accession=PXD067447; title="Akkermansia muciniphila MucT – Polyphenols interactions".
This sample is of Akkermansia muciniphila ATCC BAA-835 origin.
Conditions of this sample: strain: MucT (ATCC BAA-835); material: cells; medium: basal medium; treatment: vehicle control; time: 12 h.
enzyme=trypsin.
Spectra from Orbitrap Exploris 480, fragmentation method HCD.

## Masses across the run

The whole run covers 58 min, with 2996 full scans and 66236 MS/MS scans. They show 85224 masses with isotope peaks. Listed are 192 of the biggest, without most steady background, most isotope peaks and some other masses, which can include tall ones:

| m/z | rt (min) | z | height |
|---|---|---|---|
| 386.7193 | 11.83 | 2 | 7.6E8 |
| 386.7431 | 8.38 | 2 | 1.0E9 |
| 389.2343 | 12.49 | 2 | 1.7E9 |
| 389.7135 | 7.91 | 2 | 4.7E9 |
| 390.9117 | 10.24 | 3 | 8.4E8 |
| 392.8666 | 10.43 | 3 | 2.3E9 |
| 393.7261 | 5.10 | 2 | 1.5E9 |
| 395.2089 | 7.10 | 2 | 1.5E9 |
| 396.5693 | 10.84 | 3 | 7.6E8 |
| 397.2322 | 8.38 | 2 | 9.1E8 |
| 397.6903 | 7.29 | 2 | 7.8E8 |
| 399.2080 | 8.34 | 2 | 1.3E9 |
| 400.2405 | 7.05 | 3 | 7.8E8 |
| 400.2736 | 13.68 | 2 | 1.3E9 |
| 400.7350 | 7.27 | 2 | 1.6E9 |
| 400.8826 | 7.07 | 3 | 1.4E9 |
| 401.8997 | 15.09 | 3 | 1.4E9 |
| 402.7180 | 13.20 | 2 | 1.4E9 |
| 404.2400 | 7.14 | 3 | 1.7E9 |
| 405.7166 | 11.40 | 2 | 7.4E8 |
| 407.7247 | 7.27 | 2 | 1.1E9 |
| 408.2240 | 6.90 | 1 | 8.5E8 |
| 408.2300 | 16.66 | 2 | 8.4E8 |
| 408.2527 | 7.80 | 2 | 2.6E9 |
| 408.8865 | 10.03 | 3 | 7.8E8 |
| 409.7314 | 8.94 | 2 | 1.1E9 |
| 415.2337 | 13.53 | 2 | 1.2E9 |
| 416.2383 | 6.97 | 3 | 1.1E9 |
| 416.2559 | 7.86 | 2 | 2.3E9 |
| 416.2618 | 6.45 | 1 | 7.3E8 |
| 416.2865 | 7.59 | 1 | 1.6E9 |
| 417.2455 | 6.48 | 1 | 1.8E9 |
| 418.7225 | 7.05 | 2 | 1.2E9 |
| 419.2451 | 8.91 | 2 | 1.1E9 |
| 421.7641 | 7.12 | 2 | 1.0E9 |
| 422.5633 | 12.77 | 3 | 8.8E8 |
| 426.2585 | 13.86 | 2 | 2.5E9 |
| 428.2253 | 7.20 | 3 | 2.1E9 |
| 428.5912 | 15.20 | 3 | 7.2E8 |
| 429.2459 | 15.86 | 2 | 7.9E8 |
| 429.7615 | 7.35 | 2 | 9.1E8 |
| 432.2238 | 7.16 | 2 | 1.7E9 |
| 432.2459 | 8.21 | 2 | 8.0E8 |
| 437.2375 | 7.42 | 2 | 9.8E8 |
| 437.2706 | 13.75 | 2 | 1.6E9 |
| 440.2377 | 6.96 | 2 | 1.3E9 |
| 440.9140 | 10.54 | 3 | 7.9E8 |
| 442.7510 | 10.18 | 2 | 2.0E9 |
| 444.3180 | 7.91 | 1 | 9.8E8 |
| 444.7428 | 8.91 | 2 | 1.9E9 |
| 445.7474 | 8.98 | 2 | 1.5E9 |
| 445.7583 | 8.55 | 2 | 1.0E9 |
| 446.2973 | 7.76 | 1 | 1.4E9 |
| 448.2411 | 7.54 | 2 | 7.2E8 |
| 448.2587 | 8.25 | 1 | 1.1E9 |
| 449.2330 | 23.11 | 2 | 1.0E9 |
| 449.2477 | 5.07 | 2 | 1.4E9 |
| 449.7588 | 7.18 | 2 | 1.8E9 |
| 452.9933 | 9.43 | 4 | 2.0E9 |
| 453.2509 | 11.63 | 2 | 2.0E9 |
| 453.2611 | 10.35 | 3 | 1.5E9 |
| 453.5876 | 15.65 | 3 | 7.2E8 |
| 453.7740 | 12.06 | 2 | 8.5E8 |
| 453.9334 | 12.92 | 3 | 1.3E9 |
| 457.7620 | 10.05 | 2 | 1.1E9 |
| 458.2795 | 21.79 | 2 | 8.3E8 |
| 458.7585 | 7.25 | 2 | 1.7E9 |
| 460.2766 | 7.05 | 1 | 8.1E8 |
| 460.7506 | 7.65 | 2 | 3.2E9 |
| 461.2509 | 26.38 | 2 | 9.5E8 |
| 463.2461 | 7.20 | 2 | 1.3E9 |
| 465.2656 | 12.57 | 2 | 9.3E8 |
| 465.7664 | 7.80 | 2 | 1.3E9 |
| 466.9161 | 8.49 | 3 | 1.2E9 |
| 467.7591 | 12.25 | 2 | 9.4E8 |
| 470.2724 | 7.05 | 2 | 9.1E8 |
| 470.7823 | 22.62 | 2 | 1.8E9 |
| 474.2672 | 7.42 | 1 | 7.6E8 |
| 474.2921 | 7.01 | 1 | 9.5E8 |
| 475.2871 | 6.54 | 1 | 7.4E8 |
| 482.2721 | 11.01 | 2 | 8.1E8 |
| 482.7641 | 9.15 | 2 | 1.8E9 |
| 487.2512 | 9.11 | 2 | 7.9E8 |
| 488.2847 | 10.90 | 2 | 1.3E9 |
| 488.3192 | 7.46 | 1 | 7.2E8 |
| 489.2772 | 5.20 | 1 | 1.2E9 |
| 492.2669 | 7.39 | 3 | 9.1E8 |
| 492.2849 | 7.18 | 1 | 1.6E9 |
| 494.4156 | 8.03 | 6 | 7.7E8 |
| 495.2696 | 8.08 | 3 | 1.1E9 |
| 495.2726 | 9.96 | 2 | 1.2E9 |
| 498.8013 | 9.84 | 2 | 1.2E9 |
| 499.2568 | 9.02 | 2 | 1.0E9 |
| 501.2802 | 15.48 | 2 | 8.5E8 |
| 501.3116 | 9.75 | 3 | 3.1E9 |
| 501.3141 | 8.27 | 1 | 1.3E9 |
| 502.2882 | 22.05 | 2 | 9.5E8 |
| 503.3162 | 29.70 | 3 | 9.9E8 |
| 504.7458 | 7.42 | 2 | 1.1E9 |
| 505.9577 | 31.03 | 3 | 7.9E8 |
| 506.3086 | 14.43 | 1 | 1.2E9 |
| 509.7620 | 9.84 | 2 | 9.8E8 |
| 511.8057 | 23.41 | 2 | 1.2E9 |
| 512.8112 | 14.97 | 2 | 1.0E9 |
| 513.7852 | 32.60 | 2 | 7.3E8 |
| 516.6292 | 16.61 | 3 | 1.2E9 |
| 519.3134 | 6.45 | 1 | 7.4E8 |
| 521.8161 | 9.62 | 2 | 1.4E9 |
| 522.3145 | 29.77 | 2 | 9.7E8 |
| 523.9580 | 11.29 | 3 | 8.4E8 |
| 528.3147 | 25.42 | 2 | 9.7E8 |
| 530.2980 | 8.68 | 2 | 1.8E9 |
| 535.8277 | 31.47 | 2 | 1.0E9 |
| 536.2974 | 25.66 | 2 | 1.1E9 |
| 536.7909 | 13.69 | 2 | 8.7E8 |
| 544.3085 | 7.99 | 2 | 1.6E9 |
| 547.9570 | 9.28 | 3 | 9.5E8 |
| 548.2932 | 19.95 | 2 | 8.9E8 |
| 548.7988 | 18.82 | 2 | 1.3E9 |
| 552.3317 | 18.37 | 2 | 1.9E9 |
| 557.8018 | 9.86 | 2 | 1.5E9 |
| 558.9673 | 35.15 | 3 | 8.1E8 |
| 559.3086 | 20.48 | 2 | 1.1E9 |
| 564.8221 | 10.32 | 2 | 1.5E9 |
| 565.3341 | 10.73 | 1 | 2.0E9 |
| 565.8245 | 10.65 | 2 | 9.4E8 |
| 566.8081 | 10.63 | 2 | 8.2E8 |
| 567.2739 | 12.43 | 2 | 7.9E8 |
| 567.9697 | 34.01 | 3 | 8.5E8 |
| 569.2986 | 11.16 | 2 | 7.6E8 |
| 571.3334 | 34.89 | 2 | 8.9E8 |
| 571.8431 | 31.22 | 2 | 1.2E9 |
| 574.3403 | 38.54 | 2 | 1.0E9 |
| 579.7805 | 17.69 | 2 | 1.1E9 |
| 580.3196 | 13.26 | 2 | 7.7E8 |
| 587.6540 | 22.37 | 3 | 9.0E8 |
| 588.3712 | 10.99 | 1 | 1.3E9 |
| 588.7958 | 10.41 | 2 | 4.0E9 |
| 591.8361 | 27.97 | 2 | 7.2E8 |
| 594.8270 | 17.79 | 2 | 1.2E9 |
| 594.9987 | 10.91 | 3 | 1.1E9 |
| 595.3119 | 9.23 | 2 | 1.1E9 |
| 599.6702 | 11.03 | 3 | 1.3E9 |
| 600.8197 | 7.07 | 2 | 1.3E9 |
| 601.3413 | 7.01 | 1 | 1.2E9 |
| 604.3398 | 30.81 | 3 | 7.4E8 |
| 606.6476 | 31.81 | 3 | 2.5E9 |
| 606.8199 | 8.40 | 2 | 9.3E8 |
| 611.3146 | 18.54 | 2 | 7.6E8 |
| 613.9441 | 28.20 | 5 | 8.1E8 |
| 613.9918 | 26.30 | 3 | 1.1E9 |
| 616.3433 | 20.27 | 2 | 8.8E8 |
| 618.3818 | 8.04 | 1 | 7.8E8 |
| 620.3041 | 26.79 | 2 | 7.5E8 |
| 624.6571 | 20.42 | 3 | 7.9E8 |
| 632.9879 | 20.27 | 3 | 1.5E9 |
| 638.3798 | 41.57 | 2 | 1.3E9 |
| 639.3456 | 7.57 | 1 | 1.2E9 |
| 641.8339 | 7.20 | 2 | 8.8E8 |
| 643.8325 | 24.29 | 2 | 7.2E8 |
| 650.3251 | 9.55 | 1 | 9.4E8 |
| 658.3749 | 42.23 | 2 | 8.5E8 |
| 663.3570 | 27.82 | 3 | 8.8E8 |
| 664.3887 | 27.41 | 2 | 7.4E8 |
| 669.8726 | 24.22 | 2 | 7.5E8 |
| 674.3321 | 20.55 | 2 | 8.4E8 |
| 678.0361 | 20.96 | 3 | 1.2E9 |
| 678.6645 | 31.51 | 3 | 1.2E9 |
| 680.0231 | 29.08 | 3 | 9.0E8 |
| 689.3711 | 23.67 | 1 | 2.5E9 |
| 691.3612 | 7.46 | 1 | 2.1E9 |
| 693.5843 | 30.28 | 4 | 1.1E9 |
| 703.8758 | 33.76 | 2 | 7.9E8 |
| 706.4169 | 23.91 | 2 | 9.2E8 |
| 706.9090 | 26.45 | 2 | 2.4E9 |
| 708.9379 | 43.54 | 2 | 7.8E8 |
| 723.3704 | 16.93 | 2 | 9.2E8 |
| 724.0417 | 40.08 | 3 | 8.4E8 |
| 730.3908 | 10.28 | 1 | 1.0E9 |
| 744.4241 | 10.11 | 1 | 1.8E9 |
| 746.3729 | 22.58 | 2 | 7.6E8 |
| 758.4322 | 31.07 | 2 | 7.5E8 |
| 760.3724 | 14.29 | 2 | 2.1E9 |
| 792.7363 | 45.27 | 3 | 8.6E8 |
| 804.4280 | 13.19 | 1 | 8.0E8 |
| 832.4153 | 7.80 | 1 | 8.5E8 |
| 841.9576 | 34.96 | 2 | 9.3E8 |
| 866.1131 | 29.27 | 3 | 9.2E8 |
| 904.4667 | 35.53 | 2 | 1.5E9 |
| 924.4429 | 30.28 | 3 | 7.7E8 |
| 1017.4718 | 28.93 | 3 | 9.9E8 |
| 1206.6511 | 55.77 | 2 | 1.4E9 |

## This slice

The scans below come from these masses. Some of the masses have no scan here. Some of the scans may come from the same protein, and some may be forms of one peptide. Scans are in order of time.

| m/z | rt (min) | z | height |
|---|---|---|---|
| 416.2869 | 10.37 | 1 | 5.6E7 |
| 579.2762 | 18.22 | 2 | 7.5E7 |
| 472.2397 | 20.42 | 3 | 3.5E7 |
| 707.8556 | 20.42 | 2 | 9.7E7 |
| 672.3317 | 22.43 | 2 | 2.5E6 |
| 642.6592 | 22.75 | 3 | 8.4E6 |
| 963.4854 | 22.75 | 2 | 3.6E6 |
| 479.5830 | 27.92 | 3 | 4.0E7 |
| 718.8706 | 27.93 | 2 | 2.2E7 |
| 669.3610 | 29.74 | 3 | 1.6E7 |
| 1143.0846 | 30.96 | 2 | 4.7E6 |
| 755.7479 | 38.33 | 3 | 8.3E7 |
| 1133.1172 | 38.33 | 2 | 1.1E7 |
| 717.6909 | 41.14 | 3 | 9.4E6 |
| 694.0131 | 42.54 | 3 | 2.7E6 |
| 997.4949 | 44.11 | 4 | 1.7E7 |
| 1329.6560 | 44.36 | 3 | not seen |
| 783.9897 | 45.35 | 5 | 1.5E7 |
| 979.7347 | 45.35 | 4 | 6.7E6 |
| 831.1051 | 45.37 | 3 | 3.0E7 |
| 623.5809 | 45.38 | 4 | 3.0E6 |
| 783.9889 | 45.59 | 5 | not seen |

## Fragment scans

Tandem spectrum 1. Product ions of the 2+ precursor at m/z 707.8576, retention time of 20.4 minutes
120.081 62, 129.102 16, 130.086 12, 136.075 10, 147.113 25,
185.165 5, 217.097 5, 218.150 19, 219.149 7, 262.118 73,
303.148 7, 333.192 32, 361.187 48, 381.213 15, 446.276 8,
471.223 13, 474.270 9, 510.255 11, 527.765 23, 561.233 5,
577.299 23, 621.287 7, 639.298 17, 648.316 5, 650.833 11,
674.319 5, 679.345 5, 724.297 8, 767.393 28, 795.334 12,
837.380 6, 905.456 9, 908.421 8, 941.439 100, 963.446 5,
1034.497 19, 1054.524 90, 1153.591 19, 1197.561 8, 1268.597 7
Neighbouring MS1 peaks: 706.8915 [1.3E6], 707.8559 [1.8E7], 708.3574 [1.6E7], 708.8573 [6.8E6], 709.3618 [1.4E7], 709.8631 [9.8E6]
Proposed sequence: GGFVIC[+71.0371]KEEYAK, probability 0.90
Matched peaks: imm. F (120.081), y1-H2O (129.102), y1-NH3 (130.086), imm. Y (136.075), y1 (147.113), y2 (218.150), b3 (262.118), int C[+71.0371]K (303.148), a4 (333.192), b4 (361.187), y3 (381.213), a5 (446.276), y7++ (471.223), b5 (474.270), y4 (510.255), y8++ (527.765), int C[+71.0371]KEE (561.233), y9++ (577.299), y5-H2O (621.287), y5 (639.298), b6 (648.316), y10++ (650.833), y11++ (679.345), y6 (767.393), b8 (905.456), y7 (941.439), b9 (1034.497), y8 (1054.524), y9 (1153.591), b10 (1197.561), b11 (1268.597)

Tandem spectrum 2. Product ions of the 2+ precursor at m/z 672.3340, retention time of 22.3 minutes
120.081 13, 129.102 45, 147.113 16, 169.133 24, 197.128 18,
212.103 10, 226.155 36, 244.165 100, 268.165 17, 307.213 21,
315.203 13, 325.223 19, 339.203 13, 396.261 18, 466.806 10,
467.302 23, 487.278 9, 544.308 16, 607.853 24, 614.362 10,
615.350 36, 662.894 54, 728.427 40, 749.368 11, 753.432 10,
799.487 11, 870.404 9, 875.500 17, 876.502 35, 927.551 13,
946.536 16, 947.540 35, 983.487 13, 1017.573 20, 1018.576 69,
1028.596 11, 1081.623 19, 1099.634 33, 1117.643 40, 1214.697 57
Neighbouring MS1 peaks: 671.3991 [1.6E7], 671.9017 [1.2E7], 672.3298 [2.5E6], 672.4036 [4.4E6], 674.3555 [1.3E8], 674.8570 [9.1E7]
Compared with scan 1, this peptide measures about 71.05 Da lighter. The peaks in common include scan 1's y1. Shifted by that mass: that scan's y7 to 870.404, y8 to 983.487.
Proposed sequence: GGFVICKEEYAK, probability 0.90
Matched peaks: imm. F (120.081), y1-H2O (129.102), y1 (147.113), y6-H2O (749.368), y7 (870.404), y8 (983.487)
Likely also present: KPVAAFIAGATAPK (2+), giving b2 (226.155), y2 (244.165), y3 (315.203), b3 (325.223), b4 (396.261), y6 (544.308), b6 (614.362), y7 (615.350), y8 (728.427), y9 (875.500), y10 (946.536), y11 (1017.573)

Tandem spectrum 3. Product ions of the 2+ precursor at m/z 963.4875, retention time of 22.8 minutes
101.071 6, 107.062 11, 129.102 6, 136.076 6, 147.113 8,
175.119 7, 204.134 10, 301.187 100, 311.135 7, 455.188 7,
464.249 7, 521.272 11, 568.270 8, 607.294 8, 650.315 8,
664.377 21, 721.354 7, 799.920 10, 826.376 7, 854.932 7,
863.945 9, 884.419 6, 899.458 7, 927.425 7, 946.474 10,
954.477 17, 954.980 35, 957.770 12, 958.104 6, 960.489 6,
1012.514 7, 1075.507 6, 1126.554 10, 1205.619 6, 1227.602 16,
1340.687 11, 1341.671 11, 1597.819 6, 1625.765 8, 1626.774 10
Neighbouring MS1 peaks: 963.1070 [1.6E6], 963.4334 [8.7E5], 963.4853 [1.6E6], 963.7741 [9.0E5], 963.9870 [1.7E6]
Proposed sequence: EAQGSLLTNKYAEGYPGK, probability 0.99
Matched peaks: imm. Q (101.071), y1-H2O (129.102), imm. Y (136.076), y1 (147.113), y2 (204.134), y3 (301.187), b3-H2O (311.135), b5-H2O (455.188), y4 (464.249), y5 (521.272), b6-H2O (568.270), y6 (650.315), y7 (721.354), y16-NH3++ (854.932), y8 (884.419), prec-H2O++ (954.477), prec-NH3++ (954.980), y9 (1012.514), y10 (1126.554), b11 (1205.619), y11 (1227.602), y12 (1340.687), y15 (1597.819)

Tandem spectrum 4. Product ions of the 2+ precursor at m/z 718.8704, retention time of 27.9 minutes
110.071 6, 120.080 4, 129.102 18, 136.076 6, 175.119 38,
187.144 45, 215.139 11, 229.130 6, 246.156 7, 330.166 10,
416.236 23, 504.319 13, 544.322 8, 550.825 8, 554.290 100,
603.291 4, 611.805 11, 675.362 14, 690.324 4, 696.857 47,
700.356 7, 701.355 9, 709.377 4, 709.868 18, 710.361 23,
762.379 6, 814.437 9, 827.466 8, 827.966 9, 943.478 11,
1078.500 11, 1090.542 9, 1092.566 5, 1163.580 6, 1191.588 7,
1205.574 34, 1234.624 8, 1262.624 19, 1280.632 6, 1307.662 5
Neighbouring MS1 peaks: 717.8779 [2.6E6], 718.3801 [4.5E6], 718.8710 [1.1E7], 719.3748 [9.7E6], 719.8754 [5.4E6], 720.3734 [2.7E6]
Proposed sequence: TIDFERMGQIAR, probability 0.99
Matched peaks: imm. F (120.080), y1 (175.119), a2 (187.144), b2 (215.139), y2-NH3 (229.130), y2 (246.156), b3 (330.166), y7++ (416.236), y5 (544.322), y9++ (554.290), y10-NH3++ (603.291), y10++ (611.805), y6 (675.362), prec-H2O++ (709.868), prec-NH3++ (710.361), b6 (762.379), y7-NH3 (814.437), y8-NH3 (943.478), b9 (1078.500), y9-NH3 (1090.542), b10 (1191.588), y10-NH3 (1205.574), a11 (1234.624), b11 (1262.624)

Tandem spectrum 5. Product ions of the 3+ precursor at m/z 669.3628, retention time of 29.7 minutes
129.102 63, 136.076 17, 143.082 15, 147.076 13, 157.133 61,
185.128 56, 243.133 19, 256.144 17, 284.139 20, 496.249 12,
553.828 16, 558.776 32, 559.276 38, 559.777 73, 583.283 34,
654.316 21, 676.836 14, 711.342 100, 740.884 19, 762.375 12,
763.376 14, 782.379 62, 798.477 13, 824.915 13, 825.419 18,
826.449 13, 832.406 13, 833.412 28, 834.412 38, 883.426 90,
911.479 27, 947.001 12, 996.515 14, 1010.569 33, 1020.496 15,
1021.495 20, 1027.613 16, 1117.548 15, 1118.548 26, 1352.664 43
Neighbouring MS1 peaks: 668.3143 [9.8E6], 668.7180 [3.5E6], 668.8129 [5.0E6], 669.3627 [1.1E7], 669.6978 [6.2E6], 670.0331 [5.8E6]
Proposed sequence: LALEVKPQMITAGASAYSR, probability 0.99
Matched peaks: imm. Y (136.076), a2 (157.133), b2 (185.128), int LE (243.133), y4 (496.249), y5 (583.283), y6 (654.316), y13++ (676.836), y7 (711.342), y14++ (740.884), y8 (782.379), y9 (883.426), y17++ (911.479), y18++ (947.001), y10 (996.515), b9 (1010.569), y13 (1352.664)

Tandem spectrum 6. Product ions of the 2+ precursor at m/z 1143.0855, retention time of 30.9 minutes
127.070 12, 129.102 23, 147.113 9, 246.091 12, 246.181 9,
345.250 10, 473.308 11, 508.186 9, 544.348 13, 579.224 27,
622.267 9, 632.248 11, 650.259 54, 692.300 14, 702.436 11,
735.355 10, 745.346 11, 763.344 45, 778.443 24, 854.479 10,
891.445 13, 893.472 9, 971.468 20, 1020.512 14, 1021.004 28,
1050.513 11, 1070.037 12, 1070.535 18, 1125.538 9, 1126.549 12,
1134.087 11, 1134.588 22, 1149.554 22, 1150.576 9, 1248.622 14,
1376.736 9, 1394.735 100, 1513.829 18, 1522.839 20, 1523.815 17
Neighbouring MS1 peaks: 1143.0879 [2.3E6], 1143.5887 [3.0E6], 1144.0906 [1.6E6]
Proposed sequence: AACFGEALKPEFKDYAAQVVK, probability 0.99
Matched peaks: y1-H2O (129.102), y1 (147.113), b3 (246.091), y2 (246.181), y3 (345.250), y4 (473.308), y5 (544.348), b6 (579.224), a7 (622.267), b7-H2O (632.248), b7 (650.259), a8 (735.355), b8 (763.344), y7 (778.443), b9 (891.445), y8 (893.472), b10-NH3 (971.468), b19++ (1020.512), b20++ (1070.037), b20++ iso1 (1070.535), prec-H2O++ (1134.087), prec-NH3++ (1134.588), y12-H2O (1376.736), y12 (1394.735), y13 (1522.839)

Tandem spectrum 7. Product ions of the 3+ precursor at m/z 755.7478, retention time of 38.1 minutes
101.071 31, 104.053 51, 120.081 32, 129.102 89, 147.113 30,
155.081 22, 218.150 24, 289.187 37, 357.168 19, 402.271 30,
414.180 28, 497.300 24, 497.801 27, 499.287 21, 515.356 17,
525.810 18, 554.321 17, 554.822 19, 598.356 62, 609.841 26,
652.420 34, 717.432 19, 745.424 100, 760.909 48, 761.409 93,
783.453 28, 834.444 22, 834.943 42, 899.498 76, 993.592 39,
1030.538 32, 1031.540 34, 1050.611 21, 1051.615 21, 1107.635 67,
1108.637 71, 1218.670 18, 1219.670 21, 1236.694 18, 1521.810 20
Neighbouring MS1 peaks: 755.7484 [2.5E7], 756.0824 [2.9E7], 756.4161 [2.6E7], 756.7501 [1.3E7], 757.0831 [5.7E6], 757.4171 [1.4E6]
Proposed sequence: KLDAAVFPGMQGGPLMHIIAAK, probability 0.99
Matched peaks: imm. Q (101.071), imm. M (104.053), imm. F (120.081), y1-H2O (129.102), y1 (147.113), int PG (155.081), y2 (218.150), y3 (289.187), y4 (402.271), int PGMQ (414.180), y9++ (497.300), y9++ iso1 (497.801), b5 (499.287), y5 (515.356), y10++ (525.810), y11++ (554.321), y11++ iso1 (554.822), b6 (598.356), y12-NH3++ (609.841), y6 (652.420), a7 (717.432), b7 (745.424), y15++ (760.909), y7 (783.453), y16++ (834.444), y16++ iso1 (834.943), b9 (899.498), y9 (993.592), b10 (1030.538), b10 iso1 (1031.540), y10 (1050.611), y10 iso1 (1051.615), y11 (1107.635), y11 iso1 (1108.637), y12-NH3 (1218.670), y12-NH3 iso1 (1219.670)

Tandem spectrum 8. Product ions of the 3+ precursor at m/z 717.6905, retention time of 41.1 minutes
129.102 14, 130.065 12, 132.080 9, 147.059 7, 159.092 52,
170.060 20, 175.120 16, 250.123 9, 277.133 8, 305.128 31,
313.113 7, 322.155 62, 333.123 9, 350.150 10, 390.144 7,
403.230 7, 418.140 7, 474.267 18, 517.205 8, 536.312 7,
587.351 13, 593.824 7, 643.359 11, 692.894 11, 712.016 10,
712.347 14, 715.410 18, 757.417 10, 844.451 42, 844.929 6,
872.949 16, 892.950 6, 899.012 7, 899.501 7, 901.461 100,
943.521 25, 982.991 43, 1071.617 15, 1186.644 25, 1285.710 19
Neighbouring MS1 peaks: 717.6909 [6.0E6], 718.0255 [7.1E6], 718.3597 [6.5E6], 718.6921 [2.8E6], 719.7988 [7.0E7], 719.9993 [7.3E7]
Proposed sequence: WYGGC[+71.0371]EVVDKVEQLAIDR, probability 0.75
Matched peaks: imm. W (159.092), y1 (175.120), a2 (322.155), b2 (350.150), y3 (403.230), int GGC[+71.0371]E (418.140), y4 (474.267), y9++ (536.312), y5 (587.351), y10++ (593.824), y11++ (643.359), y12++ (692.894), prec-NH3+++ (712.016), prec-NH3+++ iso1 (712.347), y6 (715.410), y13++ (757.417), y7 (844.451), y15++ (872.949), y16-NH3++ (892.950), y16++ (901.461), y8 (943.521), y17++ (982.991), y9 (1071.617), y10 (1186.644), y11 (1285.710)

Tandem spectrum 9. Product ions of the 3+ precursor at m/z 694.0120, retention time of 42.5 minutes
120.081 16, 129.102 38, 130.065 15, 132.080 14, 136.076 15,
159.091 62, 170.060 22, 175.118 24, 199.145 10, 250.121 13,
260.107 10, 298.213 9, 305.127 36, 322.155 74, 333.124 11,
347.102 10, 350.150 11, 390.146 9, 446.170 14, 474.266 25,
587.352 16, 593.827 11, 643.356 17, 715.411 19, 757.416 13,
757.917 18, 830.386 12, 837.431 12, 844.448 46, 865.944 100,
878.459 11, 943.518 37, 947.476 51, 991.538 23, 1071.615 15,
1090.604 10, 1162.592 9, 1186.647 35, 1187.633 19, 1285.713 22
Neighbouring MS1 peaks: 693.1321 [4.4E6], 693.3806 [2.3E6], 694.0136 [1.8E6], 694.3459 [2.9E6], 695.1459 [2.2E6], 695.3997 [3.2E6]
Proposed sequence: WYGGCEVVDKVEQLAIDR, probability 0.99
Matched peaks: imm. Y (136.076), imm. W (159.091), y1 (175.118), int VV (199.145), int LAI (298.213), a2 (322.155), int GGCE (347.102), b2 (350.150), y4 (474.266), y5 (587.352), y10++ (593.827), y11++ (643.356), y6 (715.411), y13++ (757.416), y13++ iso1 (757.917), b15-H2O++ (830.386), y15++ (837.431), y7 (844.448), y16++ (865.944), y8 (943.518), y17++ (947.476), y9 (1071.615), y10 (1186.647), y11 (1285.713)

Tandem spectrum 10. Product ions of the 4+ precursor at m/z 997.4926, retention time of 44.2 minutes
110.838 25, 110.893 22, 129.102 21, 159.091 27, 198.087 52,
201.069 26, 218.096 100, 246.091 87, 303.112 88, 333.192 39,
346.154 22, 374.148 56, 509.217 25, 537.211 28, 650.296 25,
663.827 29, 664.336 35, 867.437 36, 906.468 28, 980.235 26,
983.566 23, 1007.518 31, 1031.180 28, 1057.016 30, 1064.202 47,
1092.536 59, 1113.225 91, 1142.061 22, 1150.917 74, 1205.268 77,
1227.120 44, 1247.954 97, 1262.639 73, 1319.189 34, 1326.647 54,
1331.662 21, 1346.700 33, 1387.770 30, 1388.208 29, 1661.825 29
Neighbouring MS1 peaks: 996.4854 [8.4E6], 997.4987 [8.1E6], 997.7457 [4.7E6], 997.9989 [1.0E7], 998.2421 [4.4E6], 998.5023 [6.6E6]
Proposed sequence: AC[+71.0371]GAYLFVDMAHIAGLVAGGQHPNPVPHADFVSSTTHK, probability 0.40
Matched peaks: y1-H2O (129.102), a2 (218.096), b2 (246.091), b3 (303.112), a4 (346.154), b4 (374.148), a5 (509.217), b5 (537.211), b6 (650.296), y12++ (663.827), y16++ (867.437), y8 (906.468), y30+++ (1031.180), y20++ (1057.016), y31+++ (1064.202), y10 (1092.536), y32+++ (1113.225), y22++ (1142.061), y33+++ (1150.917), y34+++ (1205.268), y24++ (1227.120), y36+++ (1247.954), y25++ (1262.639), y26++ (1319.189), y12 (1326.647)

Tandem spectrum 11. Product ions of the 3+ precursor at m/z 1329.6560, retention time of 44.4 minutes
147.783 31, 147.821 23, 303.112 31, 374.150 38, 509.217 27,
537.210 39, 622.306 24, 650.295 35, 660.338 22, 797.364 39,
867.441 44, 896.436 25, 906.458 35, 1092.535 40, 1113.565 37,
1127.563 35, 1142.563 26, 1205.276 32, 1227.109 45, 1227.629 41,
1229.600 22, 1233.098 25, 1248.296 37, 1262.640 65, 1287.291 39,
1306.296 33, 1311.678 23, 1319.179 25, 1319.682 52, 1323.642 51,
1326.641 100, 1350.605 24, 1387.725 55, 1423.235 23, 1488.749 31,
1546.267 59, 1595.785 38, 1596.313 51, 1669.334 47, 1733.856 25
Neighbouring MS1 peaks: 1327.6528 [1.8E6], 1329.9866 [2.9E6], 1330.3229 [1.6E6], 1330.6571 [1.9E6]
Proposed sequence: AC[+71.0371]GAYLFVDMAHIAGLVAGGQHPNPVPHADFVSSTTHK, probability 0.70
Matched peaks: b3 (303.112), b4 (374.150), a5 (509.217), b5 (537.210), a6 (622.306), b6 (650.295), y6 (660.338), b7 (797.364), y16++ (867.441), b8 (896.436), y8 (906.458), y10 (1092.535), b22++ (1127.563), y24++ (1227.109), y11 (1229.600), b24++ (1233.098), y25++ (1262.640), y26++ (1319.179), y26++ iso1 (1319.682), prec-H2O+++ (1323.642), y12 (1326.641), b12 (1350.605), y27++ (1387.725), y28++ (1423.235), y29++ (1488.749), y30++ (1546.267), y31++ (1595.785), y32++ (1669.334), y16 (1733.856)

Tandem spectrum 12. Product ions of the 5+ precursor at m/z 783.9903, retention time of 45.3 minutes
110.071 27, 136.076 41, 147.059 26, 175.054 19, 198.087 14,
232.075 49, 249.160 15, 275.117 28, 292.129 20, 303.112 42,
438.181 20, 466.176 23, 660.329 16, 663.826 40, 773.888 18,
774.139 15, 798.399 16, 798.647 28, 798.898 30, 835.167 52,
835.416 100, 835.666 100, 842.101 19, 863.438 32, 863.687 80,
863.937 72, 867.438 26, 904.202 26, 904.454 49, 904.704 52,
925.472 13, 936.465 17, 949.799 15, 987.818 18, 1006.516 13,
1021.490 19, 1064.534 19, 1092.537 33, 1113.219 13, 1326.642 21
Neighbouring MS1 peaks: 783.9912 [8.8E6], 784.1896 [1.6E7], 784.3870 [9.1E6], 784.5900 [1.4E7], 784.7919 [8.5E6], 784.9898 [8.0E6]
Proposed sequence: ACGAYLFVDMAHIAGLVAGGQHPNPVPHADFVSSTTHK, probability 0.90
Matched peaks: imm. H (110.071), imm. Y (136.076), a2 (147.059), b2 (175.054), b3 (232.075), a4 (275.117), int GAY (292.129), b4 (303.112), a5 (438.181), b5 (466.176), y6 (660.329), y12++ (663.826), y25+++ (842.101), y16++ (867.438), y27+++ (925.472), y9 (1021.490), y10 (1092.537), y32+++ (1113.219), y12 (1326.642)

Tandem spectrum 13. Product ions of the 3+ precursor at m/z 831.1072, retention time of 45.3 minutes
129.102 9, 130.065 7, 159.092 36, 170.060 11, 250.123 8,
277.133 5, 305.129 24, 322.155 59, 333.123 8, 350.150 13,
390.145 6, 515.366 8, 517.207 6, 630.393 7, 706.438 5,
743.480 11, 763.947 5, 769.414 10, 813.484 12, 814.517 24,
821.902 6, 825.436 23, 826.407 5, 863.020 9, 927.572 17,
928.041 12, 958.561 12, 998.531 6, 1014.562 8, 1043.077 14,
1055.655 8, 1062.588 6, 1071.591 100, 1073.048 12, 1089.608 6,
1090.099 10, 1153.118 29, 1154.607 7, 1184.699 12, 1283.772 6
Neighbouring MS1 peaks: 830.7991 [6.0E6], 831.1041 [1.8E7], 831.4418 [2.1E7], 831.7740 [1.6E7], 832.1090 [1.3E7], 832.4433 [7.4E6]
Relative to scan 9, the neutral mass is about 411.29 Da heavier. Shared peaks include that scan's b2. Moved by the same mass, divided by the ion's charge: that scan's y15++ to 1043.077 (y18++ here), y16++ to 1071.591 (y19++ here), y17++ to 1153.118 (y20++ here).
Proposed sequence: WYGGC[+71.0371]EVVDKVEQLAIDRVLK, probability 0.75
Matched peaks: y1-H2O (129.102), imm. W (159.092), a2 (322.155), b2 (350.150), y4 (515.366), y5 (630.393), y12++ (706.438), y6 (743.480), y13++ (763.947), y14++ (813.484), y7 (814.517), prec-NH3+++ (825.436), y15++ (863.020), y17++ (1014.562), y18++ (1043.077), y9 (1055.655), y19-H2O++ (1062.588), y19++ (1071.591), y20++ (1153.118), y10 (1184.699), y11 (1283.772)

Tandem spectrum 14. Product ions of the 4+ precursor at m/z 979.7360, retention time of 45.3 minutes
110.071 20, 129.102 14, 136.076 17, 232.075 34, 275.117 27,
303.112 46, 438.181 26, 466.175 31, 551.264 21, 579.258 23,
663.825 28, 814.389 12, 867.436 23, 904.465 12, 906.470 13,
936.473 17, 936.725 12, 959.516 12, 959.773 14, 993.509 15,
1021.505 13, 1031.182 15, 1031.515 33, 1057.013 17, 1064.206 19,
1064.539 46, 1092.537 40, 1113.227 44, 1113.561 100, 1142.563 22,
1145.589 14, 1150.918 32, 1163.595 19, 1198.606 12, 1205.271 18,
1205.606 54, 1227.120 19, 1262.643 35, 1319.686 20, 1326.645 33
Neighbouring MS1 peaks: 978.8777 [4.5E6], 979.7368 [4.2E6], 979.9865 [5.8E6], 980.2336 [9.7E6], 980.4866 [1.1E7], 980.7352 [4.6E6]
The same neutral mass as scan 12, at another charge and at about the same time. Recurring here: that scan's b4, b5, y9, y10, y12, y12++, y16++ and y32+++.
Proposed sequence: ACGAYLFVDMAHIAGLVAGGQHPNPVPHADFVSSTTHK, probability 0.90
Matched peaks: imm. H (110.071), y1-H2O (129.102), imm. Y (136.076), b3 (232.075), a4 (275.117), b4 (303.112), a5 (438.181), b5 (466.175), a6 (551.264), b6 (579.258), y12++ (663.825), y16++ (867.436), y8 (906.470), y9 (1021.505), y30+++ (1031.182), y30+++ iso1 (1031.515), y20++ (1057.013), y31+++ (1064.206), y31+++ iso1 (1064.539), y10 (1092.537), y32+++ (1113.227), y32+++ iso1 (1113.561), y33+++ (1150.918), y23++ (1198.606), y34+++ (1205.271), y34+++ iso1 (1205.606), y24++ (1227.120), y25++ (1262.643), y12 (1326.645)

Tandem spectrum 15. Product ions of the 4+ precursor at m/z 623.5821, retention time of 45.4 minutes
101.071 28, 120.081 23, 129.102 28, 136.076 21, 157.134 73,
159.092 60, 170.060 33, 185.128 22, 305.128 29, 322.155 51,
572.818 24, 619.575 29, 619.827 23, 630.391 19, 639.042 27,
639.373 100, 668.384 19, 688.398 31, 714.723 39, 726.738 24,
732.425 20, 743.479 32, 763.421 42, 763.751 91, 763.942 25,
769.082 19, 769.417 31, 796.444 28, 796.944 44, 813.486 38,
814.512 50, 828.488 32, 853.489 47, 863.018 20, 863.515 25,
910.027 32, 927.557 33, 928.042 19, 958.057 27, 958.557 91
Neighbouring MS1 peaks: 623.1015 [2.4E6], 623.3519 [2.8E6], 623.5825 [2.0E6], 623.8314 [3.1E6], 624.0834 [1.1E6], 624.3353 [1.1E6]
Proposed sequence: WYGGC[+71.0371]EVVDKVEQLAIDRVLK, probability 0.35
Matched peaks: imm. Q (101.071), y1-H2O (129.102), imm. Y (136.076), imm. W (159.092), a2 (322.155), y5 (630.391), y19+++ (714.723), y6 (743.479), y13++ (763.942), y20+++ (769.082), y20+++ iso1 (769.417), y14++ (813.486), y7 (814.512), y15++ (863.018), y15++ iso1 (863.515)

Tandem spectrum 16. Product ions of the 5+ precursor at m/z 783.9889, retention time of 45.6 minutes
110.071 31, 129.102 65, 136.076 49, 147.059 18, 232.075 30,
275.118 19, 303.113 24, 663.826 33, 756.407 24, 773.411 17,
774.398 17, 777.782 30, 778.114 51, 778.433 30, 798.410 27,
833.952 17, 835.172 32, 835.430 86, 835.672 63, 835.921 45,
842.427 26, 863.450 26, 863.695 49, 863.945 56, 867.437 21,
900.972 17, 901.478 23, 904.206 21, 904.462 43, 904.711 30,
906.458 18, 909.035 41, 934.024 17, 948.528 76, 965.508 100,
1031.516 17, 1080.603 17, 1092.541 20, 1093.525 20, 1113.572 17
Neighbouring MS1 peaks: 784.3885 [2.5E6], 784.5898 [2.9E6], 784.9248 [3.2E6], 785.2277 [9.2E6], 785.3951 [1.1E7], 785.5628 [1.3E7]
Same neutral mass as scan 14, at another charge and at about the same time. Recurring here: that scan's b3, b4, y10, y12++ and y16++.
Proposed sequence: ACGAYLFVDMAHIAGLVAGGQHPNPVPHADFVSSTTHK, probability 0.60
Matched peaks: imm. H (110.071), y1-H2O (129.102), imm. Y (136.076), a2 (147.059), b3 (232.075), a4 (275.118), b4 (303.113), y12++ (663.826), y16++ (867.437), y10 (1092.541)

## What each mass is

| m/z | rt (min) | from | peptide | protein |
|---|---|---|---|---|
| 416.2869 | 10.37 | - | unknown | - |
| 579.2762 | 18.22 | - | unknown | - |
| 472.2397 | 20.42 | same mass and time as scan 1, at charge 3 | GGFVIC[+71.0371]KEEYAK | glyA |
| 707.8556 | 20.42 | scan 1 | GGFVIC[+71.0371]KEEYAK | glyA |
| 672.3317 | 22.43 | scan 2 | GGFVICKEEYAK | glyA |
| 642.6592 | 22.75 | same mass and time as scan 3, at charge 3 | EAQGSLLTNKYAEGYPGK | glyA |
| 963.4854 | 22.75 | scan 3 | EAQGSLLTNKYAEGYPGK | glyA |
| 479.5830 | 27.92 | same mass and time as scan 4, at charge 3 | TIDFERMGQIAR | glyA |
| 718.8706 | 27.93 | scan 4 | TIDFERMGQIAR | glyA |
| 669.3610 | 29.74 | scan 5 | LALEVKPQMITAGASAYSR | glyA |
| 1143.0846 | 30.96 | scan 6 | AACFGEALKPEFKDYAAQVVK | glyA |
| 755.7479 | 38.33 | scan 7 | KLDAAVFPGMQGGPLMHIIAAK | glyA |
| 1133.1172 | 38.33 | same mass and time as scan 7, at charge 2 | KLDAAVFPGMQGGPLMHIIAAK | glyA |
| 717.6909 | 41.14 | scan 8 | WYGGC[+71.0371]EVVDKVEQLAIDR (uncertain) | glyA, if the peptide is right |
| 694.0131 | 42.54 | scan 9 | WYGGCEVVDKVEQLAIDR | glyA |
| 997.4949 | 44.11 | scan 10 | AC[+71.0371]GAYLFVDMAHIAGLVAGGQHPNPVPHADFVSSTTHK (only a guess) | glyA, if the peptide is right |
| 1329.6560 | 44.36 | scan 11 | AC[+71.0371]GAYLFVDMAHIAGLVAGGQHPNPVPHADFVSSTTHK (uncertain) | glyA, if the peptide is right |
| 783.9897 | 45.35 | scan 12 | ACGAYLFVDMAHIAGLVAGGQHPNPVPHADFVSSTTHK | glyA |
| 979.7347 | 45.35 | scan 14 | ACGAYLFVDMAHIAGLVAGGQHPNPVPHADFVSSTTHK | glyA |
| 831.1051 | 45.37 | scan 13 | WYGGC[+71.0371]EVVDKVEQLAIDRVLK (uncertain) | glyA, if the peptide is right |
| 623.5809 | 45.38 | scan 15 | WYGGC[+71.0371]EVVDKVEQLAIDRVLK (only a guess) | glyA, if the peptide is right |
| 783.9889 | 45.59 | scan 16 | ACGAYLFVDMAHIAGLVAGGQHPNPVPHADFVSSTTHK (uncertain) | glyA, if the peptide is right |

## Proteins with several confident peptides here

- Scans 1, 2, 3, 4, 5, 6, 7, 9, 12 and 14: 8 peptides of Serine hydroxymethyltransferase (glyA, B2UM06). These scans cover residues 190-207, 209-226, 307-375 and 382-436 of its 566 residues. Scans 8, 10, 11, 13, 15 and 16 may belong here too.